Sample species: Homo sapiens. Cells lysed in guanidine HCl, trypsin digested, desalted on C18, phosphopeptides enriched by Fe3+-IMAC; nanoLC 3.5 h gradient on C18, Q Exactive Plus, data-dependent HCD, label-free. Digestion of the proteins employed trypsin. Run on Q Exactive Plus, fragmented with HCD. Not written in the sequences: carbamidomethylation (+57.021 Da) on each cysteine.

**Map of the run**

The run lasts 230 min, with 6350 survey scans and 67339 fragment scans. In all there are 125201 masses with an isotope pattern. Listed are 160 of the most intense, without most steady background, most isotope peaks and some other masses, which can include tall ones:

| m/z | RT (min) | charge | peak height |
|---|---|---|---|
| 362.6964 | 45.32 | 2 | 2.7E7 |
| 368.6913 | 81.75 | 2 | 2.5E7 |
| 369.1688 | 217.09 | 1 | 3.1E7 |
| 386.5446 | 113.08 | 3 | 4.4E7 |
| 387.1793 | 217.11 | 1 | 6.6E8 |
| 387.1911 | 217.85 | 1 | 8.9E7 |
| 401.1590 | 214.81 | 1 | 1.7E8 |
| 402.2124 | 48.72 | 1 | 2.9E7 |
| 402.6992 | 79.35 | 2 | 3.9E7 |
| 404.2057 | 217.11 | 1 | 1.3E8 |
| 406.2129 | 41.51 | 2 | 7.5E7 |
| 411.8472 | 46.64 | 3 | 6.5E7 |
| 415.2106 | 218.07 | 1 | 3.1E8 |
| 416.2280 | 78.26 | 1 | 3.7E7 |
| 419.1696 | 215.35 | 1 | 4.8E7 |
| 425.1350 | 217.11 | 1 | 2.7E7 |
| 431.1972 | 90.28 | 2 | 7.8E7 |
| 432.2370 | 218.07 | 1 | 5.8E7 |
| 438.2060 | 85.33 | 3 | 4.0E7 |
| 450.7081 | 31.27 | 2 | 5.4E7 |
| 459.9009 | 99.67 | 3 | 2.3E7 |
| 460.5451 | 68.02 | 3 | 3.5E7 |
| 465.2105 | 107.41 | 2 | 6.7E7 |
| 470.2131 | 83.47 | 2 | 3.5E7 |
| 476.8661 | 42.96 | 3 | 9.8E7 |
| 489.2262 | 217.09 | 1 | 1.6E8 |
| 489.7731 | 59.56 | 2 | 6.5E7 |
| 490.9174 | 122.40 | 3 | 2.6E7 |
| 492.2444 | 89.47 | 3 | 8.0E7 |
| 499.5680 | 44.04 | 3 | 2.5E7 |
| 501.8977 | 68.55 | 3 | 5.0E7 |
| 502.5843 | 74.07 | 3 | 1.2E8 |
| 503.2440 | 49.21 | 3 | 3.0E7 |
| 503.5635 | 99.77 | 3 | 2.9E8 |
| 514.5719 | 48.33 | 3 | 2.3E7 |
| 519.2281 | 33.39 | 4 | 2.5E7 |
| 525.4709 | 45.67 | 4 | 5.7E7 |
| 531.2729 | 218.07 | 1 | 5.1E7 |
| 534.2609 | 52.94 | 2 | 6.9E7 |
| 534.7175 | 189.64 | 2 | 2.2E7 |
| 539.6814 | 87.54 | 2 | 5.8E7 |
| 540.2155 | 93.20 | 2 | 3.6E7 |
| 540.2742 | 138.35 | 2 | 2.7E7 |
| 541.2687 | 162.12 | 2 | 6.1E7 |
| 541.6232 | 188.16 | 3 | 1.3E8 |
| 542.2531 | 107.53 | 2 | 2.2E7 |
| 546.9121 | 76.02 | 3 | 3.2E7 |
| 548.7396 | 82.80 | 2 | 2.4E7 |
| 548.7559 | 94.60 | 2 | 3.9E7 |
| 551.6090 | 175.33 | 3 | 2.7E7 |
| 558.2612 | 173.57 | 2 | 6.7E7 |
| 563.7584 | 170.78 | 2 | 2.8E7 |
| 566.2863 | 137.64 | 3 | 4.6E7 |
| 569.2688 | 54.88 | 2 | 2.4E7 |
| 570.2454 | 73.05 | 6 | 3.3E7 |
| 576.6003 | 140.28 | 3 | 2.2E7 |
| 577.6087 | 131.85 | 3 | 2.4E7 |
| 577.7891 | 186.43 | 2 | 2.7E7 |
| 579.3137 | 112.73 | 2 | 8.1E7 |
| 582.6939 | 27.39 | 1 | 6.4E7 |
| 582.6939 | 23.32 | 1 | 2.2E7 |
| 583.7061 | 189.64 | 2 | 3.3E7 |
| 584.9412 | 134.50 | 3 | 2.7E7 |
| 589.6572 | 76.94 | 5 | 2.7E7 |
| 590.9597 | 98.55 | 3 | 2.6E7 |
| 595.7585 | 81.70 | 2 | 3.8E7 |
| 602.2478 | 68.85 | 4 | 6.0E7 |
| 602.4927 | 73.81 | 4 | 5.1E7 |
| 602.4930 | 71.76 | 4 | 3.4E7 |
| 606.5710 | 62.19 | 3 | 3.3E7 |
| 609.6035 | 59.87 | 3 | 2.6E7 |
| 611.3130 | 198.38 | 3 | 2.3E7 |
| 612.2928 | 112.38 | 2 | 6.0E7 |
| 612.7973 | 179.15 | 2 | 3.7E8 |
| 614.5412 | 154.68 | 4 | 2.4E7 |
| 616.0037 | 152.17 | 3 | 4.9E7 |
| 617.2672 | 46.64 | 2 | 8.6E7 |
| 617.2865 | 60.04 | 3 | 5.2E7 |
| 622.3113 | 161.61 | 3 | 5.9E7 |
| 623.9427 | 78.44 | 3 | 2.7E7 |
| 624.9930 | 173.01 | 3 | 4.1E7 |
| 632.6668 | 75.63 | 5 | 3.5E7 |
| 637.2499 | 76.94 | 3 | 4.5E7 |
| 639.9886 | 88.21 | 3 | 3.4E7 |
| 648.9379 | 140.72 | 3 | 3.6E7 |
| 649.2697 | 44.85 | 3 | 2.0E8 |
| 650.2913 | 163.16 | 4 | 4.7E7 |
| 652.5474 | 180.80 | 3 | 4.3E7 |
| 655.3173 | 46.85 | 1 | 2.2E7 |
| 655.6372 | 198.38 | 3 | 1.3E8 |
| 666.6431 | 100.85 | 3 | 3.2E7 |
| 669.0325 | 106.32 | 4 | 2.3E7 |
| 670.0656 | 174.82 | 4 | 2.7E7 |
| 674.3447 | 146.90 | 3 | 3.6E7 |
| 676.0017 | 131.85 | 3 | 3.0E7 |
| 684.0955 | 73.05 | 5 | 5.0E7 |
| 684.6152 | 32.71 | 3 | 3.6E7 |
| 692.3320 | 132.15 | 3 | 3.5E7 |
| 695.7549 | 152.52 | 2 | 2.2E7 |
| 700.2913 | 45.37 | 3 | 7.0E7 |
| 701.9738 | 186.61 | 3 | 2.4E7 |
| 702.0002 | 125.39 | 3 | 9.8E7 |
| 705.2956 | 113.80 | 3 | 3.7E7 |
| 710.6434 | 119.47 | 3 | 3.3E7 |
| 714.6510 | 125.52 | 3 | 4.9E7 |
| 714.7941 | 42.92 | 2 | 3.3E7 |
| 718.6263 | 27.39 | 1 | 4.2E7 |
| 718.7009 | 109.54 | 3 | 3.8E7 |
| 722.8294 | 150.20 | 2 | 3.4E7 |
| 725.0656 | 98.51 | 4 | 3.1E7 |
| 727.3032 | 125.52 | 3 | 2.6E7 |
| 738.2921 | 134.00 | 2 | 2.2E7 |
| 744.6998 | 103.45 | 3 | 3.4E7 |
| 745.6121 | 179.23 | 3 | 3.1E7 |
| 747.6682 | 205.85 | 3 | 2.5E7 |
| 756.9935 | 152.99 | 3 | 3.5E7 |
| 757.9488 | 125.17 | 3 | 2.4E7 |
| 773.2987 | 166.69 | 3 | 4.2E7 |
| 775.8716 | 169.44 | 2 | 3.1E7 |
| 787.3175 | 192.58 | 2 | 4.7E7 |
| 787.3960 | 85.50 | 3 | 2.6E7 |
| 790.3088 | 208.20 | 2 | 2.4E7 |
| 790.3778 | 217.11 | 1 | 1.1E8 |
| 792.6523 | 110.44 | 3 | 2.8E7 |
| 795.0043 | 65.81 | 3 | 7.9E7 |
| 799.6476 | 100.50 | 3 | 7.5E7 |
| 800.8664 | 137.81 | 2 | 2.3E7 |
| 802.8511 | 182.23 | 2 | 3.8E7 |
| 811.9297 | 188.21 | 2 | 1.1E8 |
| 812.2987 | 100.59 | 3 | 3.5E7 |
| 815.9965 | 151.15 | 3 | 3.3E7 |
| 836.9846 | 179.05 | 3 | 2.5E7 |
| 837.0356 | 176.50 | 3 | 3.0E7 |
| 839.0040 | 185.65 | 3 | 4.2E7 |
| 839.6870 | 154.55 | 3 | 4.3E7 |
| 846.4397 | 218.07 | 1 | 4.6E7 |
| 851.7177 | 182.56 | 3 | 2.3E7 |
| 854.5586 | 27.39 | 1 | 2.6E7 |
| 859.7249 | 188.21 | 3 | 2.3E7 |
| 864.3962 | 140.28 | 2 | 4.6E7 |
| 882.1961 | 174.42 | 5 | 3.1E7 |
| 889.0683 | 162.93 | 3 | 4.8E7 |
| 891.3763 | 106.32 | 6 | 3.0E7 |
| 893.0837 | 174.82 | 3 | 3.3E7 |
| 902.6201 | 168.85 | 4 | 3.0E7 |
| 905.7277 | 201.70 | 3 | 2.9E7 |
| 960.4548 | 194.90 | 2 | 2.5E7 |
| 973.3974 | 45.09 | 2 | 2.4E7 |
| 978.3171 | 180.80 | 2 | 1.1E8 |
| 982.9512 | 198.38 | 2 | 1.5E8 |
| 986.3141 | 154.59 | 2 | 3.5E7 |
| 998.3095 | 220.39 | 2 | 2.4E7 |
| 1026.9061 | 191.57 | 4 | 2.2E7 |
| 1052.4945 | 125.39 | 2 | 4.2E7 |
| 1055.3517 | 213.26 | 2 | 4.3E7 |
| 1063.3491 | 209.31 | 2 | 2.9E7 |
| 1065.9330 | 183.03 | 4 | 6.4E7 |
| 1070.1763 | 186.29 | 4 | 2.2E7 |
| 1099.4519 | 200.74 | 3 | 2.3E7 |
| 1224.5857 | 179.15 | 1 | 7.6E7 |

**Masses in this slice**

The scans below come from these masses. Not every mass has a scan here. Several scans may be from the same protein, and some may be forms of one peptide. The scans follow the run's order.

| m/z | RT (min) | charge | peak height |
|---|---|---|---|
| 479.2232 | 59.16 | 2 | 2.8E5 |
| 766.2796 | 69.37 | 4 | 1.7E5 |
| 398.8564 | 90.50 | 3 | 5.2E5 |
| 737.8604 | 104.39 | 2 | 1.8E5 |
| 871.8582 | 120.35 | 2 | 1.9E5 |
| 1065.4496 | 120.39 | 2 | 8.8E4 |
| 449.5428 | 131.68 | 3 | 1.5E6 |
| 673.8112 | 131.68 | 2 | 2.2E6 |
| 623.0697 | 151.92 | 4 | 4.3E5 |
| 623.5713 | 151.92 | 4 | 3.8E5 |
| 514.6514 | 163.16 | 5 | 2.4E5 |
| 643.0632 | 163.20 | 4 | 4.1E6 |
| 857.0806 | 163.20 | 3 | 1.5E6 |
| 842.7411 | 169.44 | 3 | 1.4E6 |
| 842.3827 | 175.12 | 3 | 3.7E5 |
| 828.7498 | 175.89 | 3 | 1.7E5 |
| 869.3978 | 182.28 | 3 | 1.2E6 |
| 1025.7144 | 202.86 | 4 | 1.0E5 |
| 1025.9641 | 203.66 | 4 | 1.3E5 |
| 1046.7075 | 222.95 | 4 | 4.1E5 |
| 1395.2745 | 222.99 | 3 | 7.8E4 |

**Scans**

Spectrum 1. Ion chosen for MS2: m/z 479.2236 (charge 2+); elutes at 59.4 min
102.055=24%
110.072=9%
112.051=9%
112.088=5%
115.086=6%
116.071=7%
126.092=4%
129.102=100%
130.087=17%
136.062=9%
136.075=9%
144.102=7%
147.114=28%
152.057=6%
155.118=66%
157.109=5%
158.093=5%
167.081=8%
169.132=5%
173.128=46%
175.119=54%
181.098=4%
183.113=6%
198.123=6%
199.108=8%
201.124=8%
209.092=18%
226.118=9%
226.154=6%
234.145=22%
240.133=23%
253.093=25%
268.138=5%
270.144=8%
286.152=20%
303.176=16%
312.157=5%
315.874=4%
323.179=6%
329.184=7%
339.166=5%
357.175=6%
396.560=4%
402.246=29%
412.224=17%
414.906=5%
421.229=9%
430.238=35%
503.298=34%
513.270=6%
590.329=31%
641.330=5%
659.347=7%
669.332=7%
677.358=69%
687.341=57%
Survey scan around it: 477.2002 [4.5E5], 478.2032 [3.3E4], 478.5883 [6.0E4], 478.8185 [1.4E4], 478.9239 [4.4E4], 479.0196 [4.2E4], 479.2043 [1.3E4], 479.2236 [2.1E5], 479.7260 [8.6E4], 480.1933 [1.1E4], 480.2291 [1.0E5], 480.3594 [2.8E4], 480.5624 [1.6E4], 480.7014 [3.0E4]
Proposed peptide: S(+79.97)ISSTVQR (confident)
Protein: Inactive rhomboid protein 2 (RHBDF2, Q6PJF5)
Fragment ions:
112.088: imm R-NH3
157.109: y1-H2O
158.093: y1-NH3
175.119: y1
183.113: b2-H3PO4
253.093: a2
270.144: b3-H3PO4
286.152: y2-NH3
303.176: y2
329.184: internal-TVQ
357.175: b4-H3PO4
402.246: y3
430.238: precursor-H3PO4++
503.298: y4
590.329: y5
659.347: y6-H2O
677.358: y6

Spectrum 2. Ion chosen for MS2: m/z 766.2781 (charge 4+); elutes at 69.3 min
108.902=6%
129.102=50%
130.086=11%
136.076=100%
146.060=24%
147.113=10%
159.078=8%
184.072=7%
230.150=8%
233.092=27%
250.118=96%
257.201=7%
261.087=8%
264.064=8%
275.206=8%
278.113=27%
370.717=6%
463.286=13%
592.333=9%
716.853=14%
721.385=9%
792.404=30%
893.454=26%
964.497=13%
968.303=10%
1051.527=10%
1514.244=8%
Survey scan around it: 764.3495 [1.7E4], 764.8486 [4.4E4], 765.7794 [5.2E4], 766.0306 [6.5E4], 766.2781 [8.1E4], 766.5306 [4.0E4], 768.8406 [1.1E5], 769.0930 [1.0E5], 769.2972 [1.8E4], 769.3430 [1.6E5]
Proposed peptide: NYAES(+79.97)DHS(+79.97)EDEDNDNNSATAEESTKK at M+2 (tentative) / NYAES(+79.97)DHS(+79.97)EDEDN(+0.98)DNNSATAEESTKK at M+1 (doubtful) / NYAES(+79.97)DHS(+79.97)EDEDNDN(+0.98)NSATAEESTKK at M+1 (doubtful) / NYAES(+79.97)DHS(+79.97)EDEDNDNN(+0.98)SATAEESTKK at M+1 (doubtful)
The extra dalton could be deamidation or an isotope peak.
Protein: Arginine-glutamic acid dipeptide repeats protein (RERE, Q9P2R6), if the peptide is right
Fragment ions (top candidate):
129.102: y1-H2O
130.086: y1-NH3
136.076: imm Y
147.113: y1
159.078: internal-SA
230.150: internal-TK
250.118: a2
261.087: b2-NH3
275.206: y2
278.113: b2
463.286: y4
592.333: y5
721.385: y6
792.404: y7
893.454: y8
964.497: y9
1051.527: y10

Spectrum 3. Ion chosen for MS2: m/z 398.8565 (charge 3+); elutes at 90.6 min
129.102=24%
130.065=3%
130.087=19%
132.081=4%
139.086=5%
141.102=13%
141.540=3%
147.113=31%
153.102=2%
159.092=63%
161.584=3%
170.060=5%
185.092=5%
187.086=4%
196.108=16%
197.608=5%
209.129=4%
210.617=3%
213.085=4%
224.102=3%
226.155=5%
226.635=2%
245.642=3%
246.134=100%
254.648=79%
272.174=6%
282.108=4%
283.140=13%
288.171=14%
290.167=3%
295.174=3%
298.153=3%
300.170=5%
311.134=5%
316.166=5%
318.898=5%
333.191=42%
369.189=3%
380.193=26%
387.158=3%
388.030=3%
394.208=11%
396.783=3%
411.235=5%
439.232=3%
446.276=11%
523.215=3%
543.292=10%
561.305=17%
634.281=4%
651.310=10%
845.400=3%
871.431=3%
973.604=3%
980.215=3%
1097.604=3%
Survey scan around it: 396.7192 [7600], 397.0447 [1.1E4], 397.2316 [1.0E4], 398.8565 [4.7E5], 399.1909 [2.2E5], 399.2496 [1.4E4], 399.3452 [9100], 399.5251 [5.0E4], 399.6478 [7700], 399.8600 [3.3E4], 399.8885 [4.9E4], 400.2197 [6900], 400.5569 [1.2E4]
Proposed peptide: KPSGS(+79.97)PDLWK (leaning) / KPS(+79.97)GSPDLWK (doubtful)
The peaks do not settle the modification site.
Protein: Chromosome alignment-maintaining phosphoprotein 1 (CHAMP1, Q96JM3)
Fragment ions (top candidate):
129.102: y1-H2O
130.087: y1-NH3
147.113: y1
159.092: imm W
209.129: b2-NH3
226.155: b2
295.174: b3-H2O
316.166: y2-NH3
333.191: y2
439.232: b5-H3PO4
446.276: y3
543.292: y4-H2O
561.305: y4
651.310: b7-H3PO4
871.431: y8-H3PO4

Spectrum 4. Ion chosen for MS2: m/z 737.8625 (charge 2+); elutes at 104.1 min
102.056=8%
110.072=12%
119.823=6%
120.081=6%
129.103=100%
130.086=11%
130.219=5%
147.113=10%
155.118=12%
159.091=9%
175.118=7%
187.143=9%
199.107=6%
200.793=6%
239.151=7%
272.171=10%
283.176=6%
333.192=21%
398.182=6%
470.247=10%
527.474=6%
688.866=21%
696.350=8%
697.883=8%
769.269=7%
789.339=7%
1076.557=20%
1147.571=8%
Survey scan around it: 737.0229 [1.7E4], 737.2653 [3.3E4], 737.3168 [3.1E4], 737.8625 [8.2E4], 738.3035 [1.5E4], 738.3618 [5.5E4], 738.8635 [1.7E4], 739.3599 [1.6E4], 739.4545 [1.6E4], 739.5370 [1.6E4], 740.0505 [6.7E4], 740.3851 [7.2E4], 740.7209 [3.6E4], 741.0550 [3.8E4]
Proposed peptide: KTAPTLS(+79.97)PEHWK (leaning) / KTAPT(+79.97)LSPEHWK (doubtful)
The peaks do not settle the modification site.
Protein: Chromosome alignment-maintaining phosphoprotein 1 (CHAMP1, Q96JM3)
Fragment ions (top candidate):
102.056: imm E
110.072: imm H
129.103: y1-H2O
130.086: y1-NH3
147.113: y1
159.091: imm W
283.176: b3-H2O
333.192: y2
470.247: y3
688.866: precursor-H3PO4++
696.350: y5
1076.557: y9-H3PO4
1147.571: y10-H3PO4

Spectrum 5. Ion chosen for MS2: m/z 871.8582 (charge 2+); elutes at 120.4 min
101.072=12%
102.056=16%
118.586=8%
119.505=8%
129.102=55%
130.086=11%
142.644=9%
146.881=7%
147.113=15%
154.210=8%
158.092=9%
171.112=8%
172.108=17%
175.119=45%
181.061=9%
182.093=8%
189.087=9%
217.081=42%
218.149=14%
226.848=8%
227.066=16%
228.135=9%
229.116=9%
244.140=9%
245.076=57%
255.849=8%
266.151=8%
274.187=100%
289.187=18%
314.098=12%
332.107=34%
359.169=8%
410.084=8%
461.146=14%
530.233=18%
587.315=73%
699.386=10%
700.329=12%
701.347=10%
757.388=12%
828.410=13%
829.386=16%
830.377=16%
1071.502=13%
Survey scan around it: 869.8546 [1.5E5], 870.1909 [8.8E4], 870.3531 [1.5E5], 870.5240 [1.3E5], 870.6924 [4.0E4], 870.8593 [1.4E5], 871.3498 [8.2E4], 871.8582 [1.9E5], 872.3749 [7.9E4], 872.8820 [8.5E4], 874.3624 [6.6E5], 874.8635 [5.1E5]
Proposed peptide: SEDELDQAST(+79.97)PTDVR (tentative) / SEDELDQAS(+79.97)TPTDVR (tentative)
The peaks do not settle the modification site.
Protein: G1/S-specific cyclin-D2 (CCND2, P30279)
Fragment ions (top candidate):
101.072: imm Q
102.056: imm E
158.092: y1-NH3
175.119: y1
189.087: a2
217.081: b2
227.066: internal-ED-H2O
229.116: internal-LD
245.076: internal-ED
274.187: y2
314.098: b3-H2O
332.107: b3
461.146: b4
587.315: y5
757.388: y7-H3PO4
828.410: y8-H3PO4
1071.502: y10-H3PO4

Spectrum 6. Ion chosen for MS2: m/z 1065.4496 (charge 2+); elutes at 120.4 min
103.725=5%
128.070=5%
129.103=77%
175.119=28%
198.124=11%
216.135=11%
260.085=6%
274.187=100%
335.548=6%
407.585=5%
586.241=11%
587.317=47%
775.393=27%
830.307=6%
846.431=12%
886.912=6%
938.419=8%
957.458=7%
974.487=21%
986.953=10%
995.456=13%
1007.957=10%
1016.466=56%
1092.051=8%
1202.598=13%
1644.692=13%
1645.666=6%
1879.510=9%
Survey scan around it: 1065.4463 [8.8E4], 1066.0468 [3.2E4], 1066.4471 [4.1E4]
Proposed peptide: DGSKS(+79.97)EDELDQASTPTDVR (fairly confident) / DGS(+79.97)KSEDELDQASTPTDVR (doubtful)
The peaks do not settle the modification site.
Protein: G1/S-specific cyclin-D2 (CCND2, P30279)
Fragment ions (top candidate):
175.119: y1
198.124: internal-SK-H2O
216.135: internal-SK
260.085: b3
274.187: y2
586.241: b6-H3PO4
587.317: y5
775.393: y7
846.431: y8
886.912: y16-H3PO4++
957.458: y9-NH3
974.487: y9
1016.466: precursor-H3PO4++
1202.598: y11

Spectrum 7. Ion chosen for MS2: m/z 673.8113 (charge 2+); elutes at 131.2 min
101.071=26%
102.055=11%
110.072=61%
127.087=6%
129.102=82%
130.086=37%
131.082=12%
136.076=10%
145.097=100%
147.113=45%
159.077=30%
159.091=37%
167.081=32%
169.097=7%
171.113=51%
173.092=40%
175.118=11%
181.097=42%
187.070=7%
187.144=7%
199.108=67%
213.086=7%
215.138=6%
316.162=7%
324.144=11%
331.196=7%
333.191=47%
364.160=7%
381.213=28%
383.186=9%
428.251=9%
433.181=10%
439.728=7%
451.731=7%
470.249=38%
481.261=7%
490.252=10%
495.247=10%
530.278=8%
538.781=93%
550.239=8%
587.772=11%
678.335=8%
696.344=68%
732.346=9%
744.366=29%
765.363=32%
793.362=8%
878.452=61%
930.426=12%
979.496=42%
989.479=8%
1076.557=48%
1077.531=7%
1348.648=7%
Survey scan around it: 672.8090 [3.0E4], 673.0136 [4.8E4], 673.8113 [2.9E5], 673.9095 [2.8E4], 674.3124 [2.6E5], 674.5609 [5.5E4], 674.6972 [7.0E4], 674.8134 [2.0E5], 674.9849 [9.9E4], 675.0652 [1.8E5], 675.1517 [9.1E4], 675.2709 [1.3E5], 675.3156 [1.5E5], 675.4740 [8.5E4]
Proposed peptide: TAPTLS(+79.97)PEHWK (confident)
Protein: Chromosome alignment-maintaining phosphoprotein 1 (CHAMP1, Q96JM3)
Fragment ions:
102.055: imm E
110.072: imm H
129.102: y1-H2O
130.086: y1-NH3
145.097: a2
147.113: y1
159.091: imm W
169.097: internal-AP
171.113: internal-PT-CO
173.092: b2
181.097: internal-PT-H2O
187.144: internal-TL-CO
199.108: internal-PT
215.138: internal-TL
316.162: y2-NH3
324.144: internal-HW
333.191: y2
364.160: internal-PEH
383.186: y6-H3PO4++
439.728: y7-H3PO4++
470.249: y3
490.252: y8-H3PO4++
538.781: y9-H3PO4++
550.239: internal-PEHW
587.772: y9++
678.335: y5-H2O
696.344: y5
765.363: y6-H3PO4
878.452: y7-H3PO4
979.496: y8-H3PO4
1076.557: y9-H3PO4

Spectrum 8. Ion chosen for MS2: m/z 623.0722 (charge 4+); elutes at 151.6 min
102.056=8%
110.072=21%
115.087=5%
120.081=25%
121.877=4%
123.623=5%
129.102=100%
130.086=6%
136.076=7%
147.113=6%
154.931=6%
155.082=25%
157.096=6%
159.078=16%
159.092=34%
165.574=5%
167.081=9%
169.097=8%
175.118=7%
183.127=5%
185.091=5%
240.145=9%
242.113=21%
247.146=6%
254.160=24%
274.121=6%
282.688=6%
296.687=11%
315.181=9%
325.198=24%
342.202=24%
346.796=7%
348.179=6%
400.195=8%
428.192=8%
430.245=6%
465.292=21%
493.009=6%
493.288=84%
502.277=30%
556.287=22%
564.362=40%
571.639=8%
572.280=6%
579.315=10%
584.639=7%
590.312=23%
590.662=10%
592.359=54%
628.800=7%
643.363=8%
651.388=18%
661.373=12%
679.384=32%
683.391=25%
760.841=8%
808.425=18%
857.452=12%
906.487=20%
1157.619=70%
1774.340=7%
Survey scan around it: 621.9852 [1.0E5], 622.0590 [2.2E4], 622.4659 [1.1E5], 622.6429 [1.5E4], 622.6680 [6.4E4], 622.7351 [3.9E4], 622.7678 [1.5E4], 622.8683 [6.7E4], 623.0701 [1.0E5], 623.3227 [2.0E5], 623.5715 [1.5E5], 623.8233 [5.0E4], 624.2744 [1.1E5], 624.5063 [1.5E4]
Proposed peptide: RPAPAVSPGSWKPGPPGS(+79.97)PRPWK (confident)
Protein: Chromosome alignment-maintaining phosphoprotein 1 (CHAMP1, Q96JM3)
Fragment ions:
129.102: y1-H2O
130.086: y1-NH3
147.113: y1
155.082: internal-PG
157.096: internal-SP-CO
159.092: imm W
167.081: internal-SP-H2O
169.097: internal-PA
185.091: internal-SP
242.113: internal-SPG
247.146: b5++
254.160: b2
315.181: y2-H2O
325.198: b3
342.202: y5++
428.192: internal-PGSW
430.245: y3
465.292: a5
493.288: b5
502.277: y9-H3PO4++
556.287: internal-PGSWK
564.362: a6
579.315: y11-H3PO4++
592.359: b6
643.363: y12-H3PO4++
661.373: b7-H2O
679.384: b7
683.391: y5
808.425: y15-H3PO4++
906.487: y8-H3PO4
1157.619: y11-H3PO4

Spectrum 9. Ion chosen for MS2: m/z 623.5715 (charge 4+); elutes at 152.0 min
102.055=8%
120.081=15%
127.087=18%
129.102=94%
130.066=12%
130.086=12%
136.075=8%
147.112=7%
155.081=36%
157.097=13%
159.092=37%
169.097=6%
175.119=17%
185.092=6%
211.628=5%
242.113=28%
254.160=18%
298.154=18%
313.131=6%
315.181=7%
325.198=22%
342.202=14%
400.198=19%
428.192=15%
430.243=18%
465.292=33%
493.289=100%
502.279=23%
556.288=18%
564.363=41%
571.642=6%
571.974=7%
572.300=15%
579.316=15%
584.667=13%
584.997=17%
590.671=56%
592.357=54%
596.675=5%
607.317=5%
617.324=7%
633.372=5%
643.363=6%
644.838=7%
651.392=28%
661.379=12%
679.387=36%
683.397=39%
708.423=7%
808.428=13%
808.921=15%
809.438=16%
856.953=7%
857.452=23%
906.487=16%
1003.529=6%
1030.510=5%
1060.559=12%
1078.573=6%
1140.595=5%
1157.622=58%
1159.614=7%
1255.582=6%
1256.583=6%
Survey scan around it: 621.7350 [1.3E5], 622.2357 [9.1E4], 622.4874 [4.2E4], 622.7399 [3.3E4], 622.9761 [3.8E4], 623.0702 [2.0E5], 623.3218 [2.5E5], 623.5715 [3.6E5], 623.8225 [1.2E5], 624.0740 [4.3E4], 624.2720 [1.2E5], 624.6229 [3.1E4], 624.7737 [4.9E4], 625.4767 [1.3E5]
Proposed peptide: RPAPAVSPGSWKPGPPGS(+79.97)PRPWK at M+2 (confident)
Protein: Chromosome alignment-maintaining phosphoprotein 1 (CHAMP1, Q96JM3)
Fragment ions:
127.087: internal-PG-CO
129.102: y1-H2O
130.086: y1-NH3
147.112: y1
155.081: internal-PG
157.097: internal-SP-CO
159.092: imm W
169.097: internal-PA
185.092: internal-SP
211.628: b4++
242.113: internal-SPG
254.160: b2
315.181: y2-H2O
325.198: b3
342.202: y5++
428.192: internal-PGSW
430.243: y3
465.292: a5
493.289: b5
502.279: y9-H3PO4++
556.288: internal-PGSWK
564.363: a6
579.316: y11-H3PO4++
592.357: b6
643.363: y12-H3PO4++
651.392: a7
661.379: b7-H2O
679.387: b7
683.397: y5
808.428: y15-H3PO4++
809.438: y7-H3PO4
856.953: y16-H3PO4++
857.452: y16-H3PO4++ isotope
906.487: y8-H3PO4
1030.510: b20++
1060.559: y10-H3PO4
1157.622: y11-H3PO4

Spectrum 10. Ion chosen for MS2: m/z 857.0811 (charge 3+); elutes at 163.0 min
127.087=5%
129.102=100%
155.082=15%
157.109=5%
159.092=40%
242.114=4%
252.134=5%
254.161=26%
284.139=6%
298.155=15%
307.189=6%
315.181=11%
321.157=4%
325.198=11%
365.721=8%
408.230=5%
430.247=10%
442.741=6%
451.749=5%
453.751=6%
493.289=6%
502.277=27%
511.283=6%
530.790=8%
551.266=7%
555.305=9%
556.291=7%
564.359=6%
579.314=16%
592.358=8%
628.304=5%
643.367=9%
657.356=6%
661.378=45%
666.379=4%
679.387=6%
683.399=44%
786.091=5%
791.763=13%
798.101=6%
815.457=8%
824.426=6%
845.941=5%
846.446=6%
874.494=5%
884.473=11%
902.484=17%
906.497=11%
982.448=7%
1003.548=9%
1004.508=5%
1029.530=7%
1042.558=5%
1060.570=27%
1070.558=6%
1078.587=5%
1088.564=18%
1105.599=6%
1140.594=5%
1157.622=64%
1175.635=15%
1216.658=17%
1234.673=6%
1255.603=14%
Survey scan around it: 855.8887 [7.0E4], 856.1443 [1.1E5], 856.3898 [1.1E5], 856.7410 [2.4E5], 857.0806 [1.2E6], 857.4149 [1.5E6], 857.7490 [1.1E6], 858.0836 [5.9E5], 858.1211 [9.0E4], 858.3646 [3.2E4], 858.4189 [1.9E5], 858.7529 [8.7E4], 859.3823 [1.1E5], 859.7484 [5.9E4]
Relative to scan 8, this peptide measures about 79.96 Da heavier. Shared peaks include scan 8's b2, b3, b5, b6, y3 and y5.
Proposed peptide: RPAPAVS(+79.97)PGSWKPGPPGS(+79.97)PRPWK (leaning) / RPAPAVSPGS(+79.97)WKPGPPGS(+79.97)PRPWK (doubtful)
The peaks do not settle the modification site.
Protein: Chromosome alignment-maintaining phosphoprotein 1 (CHAMP1, Q96JM3)
Fragment ions (top candidate):
127.087: internal-PG-CO
129.102: y1-H2O
155.082: internal-PG
159.092: imm W
242.114: internal-PGS
252.134: internal-PGP
254.161: b2
284.139: internal-PW
307.189: b3-H2O
315.181: y2-H2O
325.198: b3
408.230: b9-H3PO4++
430.247: y3
451.749: b10-H3PO4++
453.751: y8-H3PO4++
493.289: b5
502.277: y9-H3PO4++
530.790: y10-H3PO4++
551.266: y9++
556.291: internal-PGSWK
564.359: a6
579.314: y11-H3PO4++
592.358: b6
628.304: y11++
643.367: y12-H3PO4++
657.356: b13-H3PO4++
661.378: b7-H3PO4
666.379: y5-NH3
683.399: y5
815.457: b9-H3PO4
824.426: precursor-H3PO4+++
902.484: b10-H3PO4
906.497: y8-H3PO4
982.448: b10-H2O
1003.548: y9-H3PO4
1060.570: y10-H3PO4
1088.564: b11-H3PO4
1157.622: y11-H3PO4
1216.658: b12-H3PO4
1255.603: y11

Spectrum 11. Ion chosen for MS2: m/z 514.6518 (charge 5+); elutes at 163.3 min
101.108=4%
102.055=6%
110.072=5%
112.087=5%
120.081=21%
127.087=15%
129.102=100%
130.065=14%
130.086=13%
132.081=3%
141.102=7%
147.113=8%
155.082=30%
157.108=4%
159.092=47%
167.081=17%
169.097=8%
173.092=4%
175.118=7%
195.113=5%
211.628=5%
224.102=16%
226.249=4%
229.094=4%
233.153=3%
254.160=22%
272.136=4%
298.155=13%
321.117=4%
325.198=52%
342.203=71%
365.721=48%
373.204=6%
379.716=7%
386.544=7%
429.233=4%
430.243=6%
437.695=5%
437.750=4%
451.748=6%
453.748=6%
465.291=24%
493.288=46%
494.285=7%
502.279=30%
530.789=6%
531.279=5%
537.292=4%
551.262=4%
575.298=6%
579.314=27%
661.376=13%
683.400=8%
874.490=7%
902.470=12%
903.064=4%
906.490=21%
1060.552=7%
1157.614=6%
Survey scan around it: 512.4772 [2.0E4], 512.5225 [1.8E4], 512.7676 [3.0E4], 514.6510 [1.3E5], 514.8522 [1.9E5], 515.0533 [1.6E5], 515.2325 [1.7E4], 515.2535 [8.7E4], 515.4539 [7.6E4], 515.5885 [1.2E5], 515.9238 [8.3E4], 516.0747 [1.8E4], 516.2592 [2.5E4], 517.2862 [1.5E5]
Against scan 8, this peptide measures about 79.96 Da heavier. Recurring here: that scan's b2, b3, b5, y1, y3, y5 and y5++.
Proposed peptide: RPAPAVS(+79.97)PGSWKPGPPGS(+79.97)PRPWK (confident)
Protein: Chromosome alignment-maintaining phosphoprotein 1 (CHAMP1, Q96JM3)
Fragment ions:
101.108: imm K
112.087: imm R-NH3
127.087: internal-PG-CO
129.102: y1-H2O
130.086: y1-NH3
141.102: internal-PA-CO
147.113: y1
155.082: internal-PG
159.092: imm W
169.097: internal-PA
195.113: internal-PP
211.628: b4++
254.160: b2
325.198: b3
342.203: y5++
379.716: b8-H3PO4++
430.243: y3
451.748: b10-H3PO4++
453.748: y8-H3PO4++
465.291: a5
493.288: b5
502.279: y9-H3PO4++
530.789: y10-H3PO4++
537.292: internal-PRPW
551.262: y9++
579.314: y11-H3PO4++
661.376: b7-H3PO4
683.400: y5
902.470: b10-H3PO4
906.490: y8-H3PO4
1060.552: y10-H3PO4
1157.614: y11-H3PO4

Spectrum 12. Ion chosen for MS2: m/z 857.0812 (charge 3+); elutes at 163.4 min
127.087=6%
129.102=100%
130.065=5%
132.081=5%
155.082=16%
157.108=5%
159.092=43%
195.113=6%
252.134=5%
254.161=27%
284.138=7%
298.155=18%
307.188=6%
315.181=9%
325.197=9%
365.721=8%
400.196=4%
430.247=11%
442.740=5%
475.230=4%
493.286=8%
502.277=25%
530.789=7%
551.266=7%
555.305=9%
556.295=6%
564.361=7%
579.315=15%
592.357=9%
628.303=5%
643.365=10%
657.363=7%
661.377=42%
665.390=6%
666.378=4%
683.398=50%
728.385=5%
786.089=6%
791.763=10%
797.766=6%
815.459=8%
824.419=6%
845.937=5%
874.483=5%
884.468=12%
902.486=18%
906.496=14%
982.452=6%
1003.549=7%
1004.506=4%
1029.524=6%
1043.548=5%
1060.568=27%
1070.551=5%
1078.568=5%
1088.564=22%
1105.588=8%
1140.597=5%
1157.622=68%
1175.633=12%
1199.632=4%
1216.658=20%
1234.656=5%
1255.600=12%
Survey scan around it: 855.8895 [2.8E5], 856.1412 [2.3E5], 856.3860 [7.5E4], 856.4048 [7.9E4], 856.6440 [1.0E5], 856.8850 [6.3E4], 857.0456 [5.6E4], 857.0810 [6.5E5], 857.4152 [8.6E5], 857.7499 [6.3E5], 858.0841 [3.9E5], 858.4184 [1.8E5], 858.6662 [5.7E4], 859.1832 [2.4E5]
The same neutral mass as scan 11, at another charge and at about the same time. The peaks in common include that scan's b2, b3, b5, y3, y5 and y9++.
Proposed peptide: RPAPAVS(+79.97)PGSWKPGPPGS(+79.97)PRPWK (fairly confident)
Protein: Chromosome alignment-maintaining phosphoprotein 1 (CHAMP1, Q96JM3)
Fragment ions:
127.087: internal-PG-CO
129.102: y1-H2O
155.082: internal-PG
159.092: imm W
195.113: internal-PP
252.134: internal-PGP
254.161: b2
284.138: internal-PW
307.188: b3-H2O
315.181: y2-H2O
325.197: b3
430.247: y3
493.286: b5
502.277: y9-H3PO4++
530.789: y10-H3PO4++
551.266: y9++
564.361: a6
579.315: y11-H3PO4++
592.357: b6
628.303: y11++
643.365: y12-H3PO4++
657.363: b13-H3PO4++
661.377: b7-H3PO4
666.378: y5-NH3
683.398: y5
815.459: b9-H3PO4
824.419: precursor-H3PO4+++
902.486: b10-H3PO4
906.496: y8-H3PO4
982.452: b10-H2O
1003.549: y9-H3PO4
1060.568: y10-H3PO4
1088.564: b11-H3PO4
1157.622: y11-H3PO4
1216.658: b12-H3PO4
1255.600: y11

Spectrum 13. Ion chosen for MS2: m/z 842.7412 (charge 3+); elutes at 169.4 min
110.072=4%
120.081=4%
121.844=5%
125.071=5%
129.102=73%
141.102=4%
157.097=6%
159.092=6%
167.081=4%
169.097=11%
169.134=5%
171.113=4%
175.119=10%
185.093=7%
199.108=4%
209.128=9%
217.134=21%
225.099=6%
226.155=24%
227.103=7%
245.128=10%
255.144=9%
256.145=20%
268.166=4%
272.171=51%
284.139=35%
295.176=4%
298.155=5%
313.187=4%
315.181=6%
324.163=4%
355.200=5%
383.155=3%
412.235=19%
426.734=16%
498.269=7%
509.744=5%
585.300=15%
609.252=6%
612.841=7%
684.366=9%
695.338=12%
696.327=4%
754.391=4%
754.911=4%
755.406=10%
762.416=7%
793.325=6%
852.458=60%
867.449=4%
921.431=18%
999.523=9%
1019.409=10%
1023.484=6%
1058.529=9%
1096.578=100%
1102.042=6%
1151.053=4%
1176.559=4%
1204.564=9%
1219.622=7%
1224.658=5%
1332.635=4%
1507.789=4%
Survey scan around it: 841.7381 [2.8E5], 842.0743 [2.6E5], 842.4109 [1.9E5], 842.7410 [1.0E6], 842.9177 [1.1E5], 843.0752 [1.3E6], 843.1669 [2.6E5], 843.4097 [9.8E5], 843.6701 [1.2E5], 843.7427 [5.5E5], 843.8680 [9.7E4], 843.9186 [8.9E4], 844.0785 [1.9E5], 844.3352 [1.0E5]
Proposed peptide: KPSPSES(+79.97)PEPWKPFPAVSPEPR (leaning) / KPSPS(+79.97)ESPEPWKPFPAVSPEPR (doubtful)
The peaks do not settle the modification site.
Protein: Chromosome alignment-maintaining phosphoprotein 1 (CHAMP1, Q96JM3)
Fragment ions (top candidate):
120.081: imm F
141.102: internal-PA-CO
157.097: b3++
159.092: imm W
167.081: internal-PS-H2O
169.097: internal-PA
171.113: internal-AV
175.119: y1
185.093: internal-PS
199.108: internal-PE-CO
209.128: b2-NH3
217.134: internal-PF-CO
226.155: b2
227.103: internal-PE
245.128: internal-PF
255.144: y2-NH3
256.145: internal-PW-CO
268.166: internal-PAV
272.171: y2
284.139: internal-PW
295.176: b3-H2O
313.187: b3
315.181: internal-WK
355.200: internal-PAVS
412.235: internal-PWK
426.734: y8++
498.269: y4
509.744: b10-H3PO4++
585.300: y5
612.841: y11++
684.366: y6
695.338: b7-H3PO4
755.406: y7
793.325: b7
852.458: y8
867.449: y15++
921.431: b9-H3PO4
999.523: y9
1019.409: b9
1058.529: y19-H3PO4++
1096.578: y10
1102.042: y20-H3PO4++
1176.559: b21++
1204.564: b11-H3PO4
1224.658: y11
1507.789: y13

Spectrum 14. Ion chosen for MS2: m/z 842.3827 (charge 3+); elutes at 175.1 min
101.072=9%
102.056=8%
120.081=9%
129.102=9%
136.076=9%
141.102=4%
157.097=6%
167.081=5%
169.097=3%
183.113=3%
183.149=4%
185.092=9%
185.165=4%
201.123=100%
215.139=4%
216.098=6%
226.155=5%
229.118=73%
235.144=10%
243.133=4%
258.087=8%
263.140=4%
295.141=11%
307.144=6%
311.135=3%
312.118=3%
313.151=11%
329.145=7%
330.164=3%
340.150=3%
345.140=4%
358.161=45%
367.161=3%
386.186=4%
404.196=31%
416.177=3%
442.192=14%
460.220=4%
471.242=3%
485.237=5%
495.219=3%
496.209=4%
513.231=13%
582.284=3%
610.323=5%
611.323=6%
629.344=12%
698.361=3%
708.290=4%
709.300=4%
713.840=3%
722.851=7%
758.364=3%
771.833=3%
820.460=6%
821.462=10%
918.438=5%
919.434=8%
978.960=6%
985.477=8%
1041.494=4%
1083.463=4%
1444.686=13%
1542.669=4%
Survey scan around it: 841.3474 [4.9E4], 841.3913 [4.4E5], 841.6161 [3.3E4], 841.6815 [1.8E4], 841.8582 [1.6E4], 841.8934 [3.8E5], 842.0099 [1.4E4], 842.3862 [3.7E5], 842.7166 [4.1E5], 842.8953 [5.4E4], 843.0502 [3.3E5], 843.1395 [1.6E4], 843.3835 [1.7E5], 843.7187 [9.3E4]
Proposed peptide: DLELPSQEAPSFQGTES(+79.97)PKPCK (fairly confident) / DLELPSQEAPSFQGT(+79.97)ESPKPCK (doubtful)
The peaks do not settle the modification site.
Protein: Inactive rhomboid protein 2 (RHBDF2, Q6PJF5)
Fragment ions (top candidate):
101.072: imm Q
102.056: imm E
120.081: imm F
129.102: y1-H2O
141.102: internal-AP-CO
157.097: internal-PS-CO
167.081: internal-PS-H2O
169.097: internal-AP
185.092: internal-PS
201.123: a2
215.139: internal-LE-CO
216.098: internal-SQ
226.155: internal-PK
229.118: b2
243.133: internal-LE
295.141: internal-PSQ-H2O
307.144: y2
311.135: internal-QEA-H2O
313.151: internal-PSQ
329.145: internal-QEA
330.164: a3
340.150: b3-H2O
345.140: internal-SQE
358.161: b3
386.186: y3-H2O
404.196: y3
416.177: internal-SQEA
442.192: internal-PSQE
460.220: internal-PSFQ
471.242: b4
513.231: internal-PSQEA
629.344: y5
698.361: y6-H3PO4
722.851: y13-H3PO4++
758.364: y14-H3PO4++
771.833: y13++
978.960: y18-H3PO4++
985.477: y9-H3PO4
1083.463: y9
1444.686: y13-H3PO4
1542.669: y13

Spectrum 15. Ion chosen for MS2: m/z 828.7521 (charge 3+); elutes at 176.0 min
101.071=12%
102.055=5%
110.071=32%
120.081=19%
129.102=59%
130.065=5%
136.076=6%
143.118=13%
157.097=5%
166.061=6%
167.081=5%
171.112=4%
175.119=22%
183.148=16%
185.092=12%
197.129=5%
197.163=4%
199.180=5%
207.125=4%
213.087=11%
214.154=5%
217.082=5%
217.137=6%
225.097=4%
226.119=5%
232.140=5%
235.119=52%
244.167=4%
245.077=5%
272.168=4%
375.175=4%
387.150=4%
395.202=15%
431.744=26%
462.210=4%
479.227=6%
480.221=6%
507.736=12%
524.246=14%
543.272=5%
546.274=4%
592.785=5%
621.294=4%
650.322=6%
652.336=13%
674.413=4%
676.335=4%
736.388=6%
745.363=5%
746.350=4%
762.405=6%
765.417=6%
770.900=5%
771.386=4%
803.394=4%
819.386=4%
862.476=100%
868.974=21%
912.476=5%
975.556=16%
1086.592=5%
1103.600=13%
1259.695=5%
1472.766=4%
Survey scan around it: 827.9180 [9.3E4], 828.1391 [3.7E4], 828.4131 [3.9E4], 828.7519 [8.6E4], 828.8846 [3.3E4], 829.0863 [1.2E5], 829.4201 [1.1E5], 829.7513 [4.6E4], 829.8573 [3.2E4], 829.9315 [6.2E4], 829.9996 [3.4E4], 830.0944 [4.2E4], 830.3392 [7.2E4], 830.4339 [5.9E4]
Proposed peptide: GIPHSASPVS(+79.97)PDGVQIPLKEYGR (confident)
Protein: Inactive rhomboid protein 2 (RHBDF2, Q6PJF5)
Fragment ions:
101.071: imm Q
102.055: imm E
110.071: imm H
129.102: internal-GV-CO
136.076: imm Y
143.118: a2
157.097: internal-GV
167.081: internal-SP-H2O
171.112: b2
175.119: y1
185.092: internal-SP
197.129: internal-PV
207.125: internal-PH-CO
213.087: internal-PD
225.097: internal-HS
232.140: y2
235.119: internal-PH
395.202: y3
431.744: y7++
480.221: internal-PHSAS
524.246: y4
592.785: b13-H3PO4++
650.322: b7
652.336: y5
736.388: y13++
765.417: y6
770.900: y14-H3PO4++
862.476: y7
868.974: y16-H3PO4++
912.476: y17-H3PO4++
975.556: y8
1086.592: y9-NH3
1103.600: y9
1259.695: y11

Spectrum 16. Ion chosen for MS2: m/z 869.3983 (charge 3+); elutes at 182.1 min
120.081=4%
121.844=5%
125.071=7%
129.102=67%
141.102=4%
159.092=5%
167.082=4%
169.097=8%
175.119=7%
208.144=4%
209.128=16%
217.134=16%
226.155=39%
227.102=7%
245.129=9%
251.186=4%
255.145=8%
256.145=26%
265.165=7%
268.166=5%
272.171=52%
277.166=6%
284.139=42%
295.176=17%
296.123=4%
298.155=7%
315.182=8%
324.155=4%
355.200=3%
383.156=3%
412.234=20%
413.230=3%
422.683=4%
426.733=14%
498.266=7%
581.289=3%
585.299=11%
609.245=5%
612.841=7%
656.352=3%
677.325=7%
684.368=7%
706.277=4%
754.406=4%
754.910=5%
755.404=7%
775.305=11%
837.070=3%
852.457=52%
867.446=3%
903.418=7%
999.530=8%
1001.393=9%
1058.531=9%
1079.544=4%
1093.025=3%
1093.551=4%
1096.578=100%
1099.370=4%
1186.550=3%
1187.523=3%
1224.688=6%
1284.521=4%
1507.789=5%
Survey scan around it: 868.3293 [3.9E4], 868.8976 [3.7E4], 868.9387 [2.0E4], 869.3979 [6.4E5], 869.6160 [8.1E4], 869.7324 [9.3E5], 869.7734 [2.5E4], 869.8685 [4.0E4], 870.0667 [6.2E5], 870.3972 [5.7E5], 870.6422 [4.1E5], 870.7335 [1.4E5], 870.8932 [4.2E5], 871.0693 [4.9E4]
Proposed peptide: KPS(+79.97)PSES(+79.97)PEPWKPFPAVSPEPR (fairly confident)
Protein: Chromosome alignment-maintaining phosphoprotein 1 (CHAMP1, Q96JM3)
Fragment ions:
120.081: imm F
141.102: internal-PA-CO
159.092: imm W
169.097: internal-PA
175.119: y1
208.144: b2-H2O
209.128: b2-NH3
217.134: internal-PF-CO
226.155: b2
227.102: internal-PE
245.129: internal-PF
255.145: y2-NH3
256.145: internal-PW-CO
268.166: internal-PAV
272.171: y2
284.139: internal-PW
295.176: b3-H3PO4
315.182: internal-WK
324.155: internal-PEP
355.200: internal-PAVS
412.234: internal-PWK
426.733: y8++
498.266: y4
581.289: internal-PAVSPE
585.299: y5
612.841: y11++
656.352: internal-PWKPF
684.368: y6
706.277: b6
754.406: y13++
754.910: y13++ isotope
755.404: y7
775.305: b7-H3PO4
852.457: y8
867.446: y15++
999.530: y9
1001.393: b9-H3PO4
1058.531: y19-H3PO4++
1079.544: y10-NH3
1096.578: y10
1099.370: b9
1284.521: b11-H3PO4

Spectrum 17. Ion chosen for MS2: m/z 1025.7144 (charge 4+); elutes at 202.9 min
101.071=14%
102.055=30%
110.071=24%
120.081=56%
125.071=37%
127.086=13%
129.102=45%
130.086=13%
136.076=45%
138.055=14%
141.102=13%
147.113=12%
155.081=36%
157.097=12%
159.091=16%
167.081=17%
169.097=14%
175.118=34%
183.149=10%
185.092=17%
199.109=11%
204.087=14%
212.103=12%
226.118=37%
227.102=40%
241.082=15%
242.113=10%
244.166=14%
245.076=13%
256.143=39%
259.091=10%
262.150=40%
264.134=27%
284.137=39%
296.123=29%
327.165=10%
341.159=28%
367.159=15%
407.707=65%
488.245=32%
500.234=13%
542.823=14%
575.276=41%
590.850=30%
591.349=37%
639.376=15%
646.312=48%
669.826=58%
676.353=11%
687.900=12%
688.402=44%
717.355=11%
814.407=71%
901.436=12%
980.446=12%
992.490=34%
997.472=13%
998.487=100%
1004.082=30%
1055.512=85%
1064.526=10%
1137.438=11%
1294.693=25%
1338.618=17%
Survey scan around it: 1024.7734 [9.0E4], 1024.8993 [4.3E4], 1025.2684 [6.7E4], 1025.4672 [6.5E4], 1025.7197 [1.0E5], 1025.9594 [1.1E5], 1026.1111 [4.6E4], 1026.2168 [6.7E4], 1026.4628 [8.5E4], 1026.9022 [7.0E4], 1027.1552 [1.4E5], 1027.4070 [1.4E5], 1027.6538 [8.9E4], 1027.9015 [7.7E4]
Proposed peptide: QSHFPETLGPPSASS(+79.97)PESPVLAAS(+79.97)PEPWGPSPAASPESR at M+1 (doubtful) / QSHFPETLGPPSASS(+79.97)PES(+79.97)PVLAASPEPWGPSPAASPESR at M+1 (doubtful) / QSHFPETLGPPSASSPES(+79.97)PVLAAS(+79.97)PEPWGPSPAASPESR at M+1 (doubtful) / QSHFPETLGPPS(+79.97)ASS(+79.97)PESPVLAASPEPWGPSPAASPESR at M+1 (doubtful)
The peaks do not settle the modification site.
Protein: Chromosome alignment-maintaining phosphoprotein 1 (CHAMP1, Q96JM3), if the peptide is right
Fragment ions (top candidate):
101.071: a1
102.055: imm E
110.071: imm H
120.081: imm F
127.086: internal-GP-CO
141.102: internal-PA-CO
155.081: internal-GP
157.097: internal-PS-CO
159.091: imm W
167.081: internal-PS-H2O
169.097: internal-PA
175.118: y1
185.092: internal-PS
199.109: internal-PE-CO
227.102: internal-PE
242.113: internal-GPS
256.143: internal-PW-CO
262.150: y2
284.137: internal-PW
327.165: internal-SPAA
341.159: internal-PWG
407.707: y8++
488.245: y4
575.276: y5
646.312: y6
669.826: y13++
717.355: y7
814.407: y8
901.436: y9
980.446: b9-NH3
997.472: b9
998.487: y10
1055.512: y11
1064.526: b21-H3PO4++

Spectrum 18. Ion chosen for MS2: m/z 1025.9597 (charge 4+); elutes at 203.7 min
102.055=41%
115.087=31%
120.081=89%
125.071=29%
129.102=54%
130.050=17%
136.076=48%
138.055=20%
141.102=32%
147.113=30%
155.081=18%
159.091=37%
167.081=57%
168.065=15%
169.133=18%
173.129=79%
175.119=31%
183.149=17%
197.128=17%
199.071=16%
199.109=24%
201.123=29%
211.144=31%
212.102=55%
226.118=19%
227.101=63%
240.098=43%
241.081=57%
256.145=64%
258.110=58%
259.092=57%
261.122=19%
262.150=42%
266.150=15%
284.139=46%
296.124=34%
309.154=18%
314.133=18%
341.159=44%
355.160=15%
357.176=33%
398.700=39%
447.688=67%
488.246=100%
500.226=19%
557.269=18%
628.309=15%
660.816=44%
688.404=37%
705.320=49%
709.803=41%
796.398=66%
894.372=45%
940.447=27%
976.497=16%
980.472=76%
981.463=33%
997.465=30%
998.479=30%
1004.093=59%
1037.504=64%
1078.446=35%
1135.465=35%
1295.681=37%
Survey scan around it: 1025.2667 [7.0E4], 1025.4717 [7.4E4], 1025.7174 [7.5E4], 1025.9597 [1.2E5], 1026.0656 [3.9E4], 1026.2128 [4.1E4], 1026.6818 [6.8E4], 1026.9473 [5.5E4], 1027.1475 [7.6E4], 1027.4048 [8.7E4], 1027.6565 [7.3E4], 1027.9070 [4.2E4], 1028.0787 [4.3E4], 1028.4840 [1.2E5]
Proposed peptide: QSHFPETLGPPSASS(+79.97)PESPVLAASPEPWGPSPAAS(+79.97)PESR at M+2 (doubtful) / QSHFPETLGPPSASSPES(+79.97)PVLAASPEPWGPSPAAS(+79.97)PESR at M+2 (doubtful) / QSHFPETLGPPSASSPESPVLAAS(+79.97)PEPWGPSPAAS(+79.97)PESR at M+2 (doubtful) / QSHFPETLGPPSAS(+79.97)SPESPVLAASPEPWGPSPAAS(+79.97)PESR at M+2 (doubtful)
The peaks do not settle the modification site.
Protein: Chromosome alignment-maintaining phosphoprotein 1 (CHAMP1, Q96JM3)
Fragment ions (top candidate):
102.055: imm E
120.081: imm F
159.091: imm W
175.119: y1
199.071: b2-NH3
262.150: y2
296.124: internal-PES-H2O
314.133: internal-PES
341.159: internal-PWG
398.700: y8-H3PO4++
447.688: y8++
488.246: y4
500.226: b4
557.269: y5-H3PO4
628.309: y6-H3PO4
660.816: y13-H3PO4++
709.803: y13++
796.398: y8-H3PO4
894.372: y8
940.447: b8
980.472: y10-H3PO4
997.465: b9
1037.504: y11-H3PO4
1078.446: y10
1135.465: y11

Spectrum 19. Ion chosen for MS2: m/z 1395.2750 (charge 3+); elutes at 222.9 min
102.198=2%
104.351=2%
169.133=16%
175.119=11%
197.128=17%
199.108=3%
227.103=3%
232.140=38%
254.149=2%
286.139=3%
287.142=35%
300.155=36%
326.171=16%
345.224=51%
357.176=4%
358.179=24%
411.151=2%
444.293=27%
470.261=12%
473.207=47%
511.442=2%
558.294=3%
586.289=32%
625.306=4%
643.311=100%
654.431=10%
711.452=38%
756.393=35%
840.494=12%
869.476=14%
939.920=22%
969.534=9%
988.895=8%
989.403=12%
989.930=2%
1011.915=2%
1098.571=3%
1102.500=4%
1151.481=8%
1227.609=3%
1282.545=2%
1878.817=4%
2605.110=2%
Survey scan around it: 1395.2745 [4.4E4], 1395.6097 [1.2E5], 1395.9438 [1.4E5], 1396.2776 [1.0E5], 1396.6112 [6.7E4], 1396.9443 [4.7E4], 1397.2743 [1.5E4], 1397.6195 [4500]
Proposed peptide: (+42.01)-MLADLGLIGTIGEDDEVPVEPES(+79.97)DS(+79.97)GDEEEEGPIVLGR (leaning) / (+42.01)-MLADLGLIGT(+79.97)IGEDDEVPVEPESDS(+79.97)GDEEEEGPIVLGR (doubtful) / (+42.01)-MLADLGLIGT(+79.97)IGEDDEVPVEPES(+79.97)DSGDEEEEGPIVLGR (doubtful)
The peaks do not settle the modification site.
Protein: Probable ATP-dependent RNA helicase DDX27 (DDX27, Q96GQ7)
Fragment ions (top candidate):
169.133: internal-VP-CO
175.119: y1
197.128: internal-VP
199.108: internal-EP-CO
227.103: internal-EP
232.140: y2
286.139: internal-DLG
287.142: b2
300.155: internal-LAD
326.171: internal-EVP
345.224: y3
357.176: internal-ADLG
358.179: b3
444.293: y4
473.207: b4
558.294: a5
586.289: b5
625.306: b6-H2O
643.311: b6
654.431: y6
711.452: y7
756.393: b7
840.494: y8
869.476: b8
969.534: y9
1098.571: y10
1151.481: y21-H3PO4++
1227.609: y11

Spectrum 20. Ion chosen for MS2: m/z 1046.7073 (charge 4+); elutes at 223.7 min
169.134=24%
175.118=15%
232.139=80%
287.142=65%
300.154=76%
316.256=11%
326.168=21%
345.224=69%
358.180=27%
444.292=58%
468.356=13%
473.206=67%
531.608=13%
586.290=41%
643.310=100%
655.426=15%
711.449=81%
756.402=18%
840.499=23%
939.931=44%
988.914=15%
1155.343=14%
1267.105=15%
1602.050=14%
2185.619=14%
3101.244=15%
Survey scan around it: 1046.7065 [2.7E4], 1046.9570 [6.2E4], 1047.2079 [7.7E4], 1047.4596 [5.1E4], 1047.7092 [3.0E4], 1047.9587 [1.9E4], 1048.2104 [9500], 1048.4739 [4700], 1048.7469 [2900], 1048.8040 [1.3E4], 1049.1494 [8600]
Proposed peptide: (+42.01)-MLADLGLIGTIGEDDEVPVEPES(+79.97)DS(+79.97)GDEEEEGPIVLGR (leaning) / (+42.01)-MLADLGLIGT(+79.97)IGEDDEVPVEPESDS(+79.97)GDEEEEGPIVLGR (doubtful) / (+42.01)-MLADLGLIGT(+79.97)IGEDDEVPVEPES(+79.97)DSGDEEEEGPIVLGR (doubtful)
The peaks do not settle the modification site.
Protein: Probable ATP-dependent RNA helicase DDX27 (DDX27, Q96GQ7)
Fragment ions (top candidate):
175.118: y1
232.139: y2
287.142: b2
300.154: internal-LAD
326.168: internal-EVP
345.224: y3
358.180: b3
444.292: y4
473.206: b4
586.290: b5
643.310: b6
711.449: y7
756.402: b7
840.499: y8
988.914: y18-H3PO4++

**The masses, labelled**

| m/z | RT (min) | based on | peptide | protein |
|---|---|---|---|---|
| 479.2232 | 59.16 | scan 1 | S(+79.97)ISSTVQR | RHBDF2 |
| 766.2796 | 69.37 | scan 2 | NYAES(+79.97)DHS(+79.97)EDEDNDNNSATAEESTKK at M+2 (uncertain) | RERE, if the peptide is right |
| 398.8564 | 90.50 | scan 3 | KPSGS(+79.97)PDLWK (site uncertain) | CHAMP1 |
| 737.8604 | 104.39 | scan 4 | KTAPTLS(+79.97)PEHWK (site uncertain) | CHAMP1 |
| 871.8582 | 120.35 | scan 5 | SEDELDQAST(+79.97)PTDVR (site uncertain) | CCND2 |
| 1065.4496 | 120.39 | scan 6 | DGSKS(+79.97)EDELDQASTPTDVR (site uncertain) | CCND2 |
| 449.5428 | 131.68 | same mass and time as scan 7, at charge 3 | TAPTLS(+79.97)PEHWK | CHAMP1 |
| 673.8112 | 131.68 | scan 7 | TAPTLS(+79.97)PEHWK | CHAMP1 |
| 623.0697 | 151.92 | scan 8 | RPAPAVSPGSWKPGPPGS(+79.97)PRPWK | CHAMP1 |
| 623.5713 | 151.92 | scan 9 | RPAPAVSPGSWKPGPPGS(+79.97)PRPWK at M+2 | CHAMP1 |
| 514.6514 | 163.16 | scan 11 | RPAPAVS(+79.97)PGSWKPGPPGS(+79.97)PRPWK | CHAMP1 |
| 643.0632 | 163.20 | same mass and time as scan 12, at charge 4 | RPAPAVS(+79.97)PGSWKPGPPGS(+79.97)PRPWK | CHAMP1 |
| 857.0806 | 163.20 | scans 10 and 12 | RPAPAVS(+79.97)PGSWKPGPPGS(+79.97)PRPWK | CHAMP1 |
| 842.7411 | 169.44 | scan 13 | KPSPSES(+79.97)PEPWKPFPAVSPEPR (site uncertain) | CHAMP1 |
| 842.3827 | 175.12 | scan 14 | DLELPSQEAPSFQGTES(+79.97)PKPCK (site uncertain) | RHBDF2 |
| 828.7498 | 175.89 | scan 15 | GIPHSASPVS(+79.97)PDGVQIPLKEYGR | RHBDF2 |
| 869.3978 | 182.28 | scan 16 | KPS(+79.97)PSES(+79.97)PEPWKPFPAVSPEPR | CHAMP1 |
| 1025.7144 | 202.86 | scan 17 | QSHFPETLGPPSASS(+79.97)PESPVLAAS(+79.97)PEPWGPSPAASPESR at M+1 (only a guess) | CHAMP1, if the peptide is right |
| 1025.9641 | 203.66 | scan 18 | QSHFPETLGPPSASS(+79.97)PESPVLAASPEPWGPSPAAS(+79.97)PESR at M+2 (site uncertain) | CHAMP1 |
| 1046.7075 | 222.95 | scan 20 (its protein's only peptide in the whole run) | (+42.01)-MLADLGLIGTIGEDDEVPVEPES(+79.97)DS(+79.97)GDEEEEGPIVLGR (site uncertain) | DDX27 (rests on one peptide) |
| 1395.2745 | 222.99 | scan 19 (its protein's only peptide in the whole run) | (+42.01)-MLADLGLIGTIGEDDEVPVEPES(+79.97)DS(+79.97)GDEEEEGPIVLGR (site uncertain) | DDX27 (rests on one peptide) |

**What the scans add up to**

- Scans 1, 14 and 15: 3 peptides of Inactive rhomboid protein 2 (RHBDF2, Q6PJF5). These scans cover residues 161-182, 319-341 and 385-392 of its 856 residues.
- Scans 3, 4, 7, 8, 9, 10, 11, 12, 13, 16 and 18: 6 peptides of Chromosome alignment-maintaining phosphoprotein 1 (CHAMP1, Q96JM3). These scans cover residues 230-268, 280-324, 399-410 and 441-450 of its 812 residues. Scan 17 may belong here too.
- Scans 5 and 6: 2 peptides of G1/S-specific cyclin-D2 (CCND2, P30279). These scans cover residues 267-285 of its 289 residues.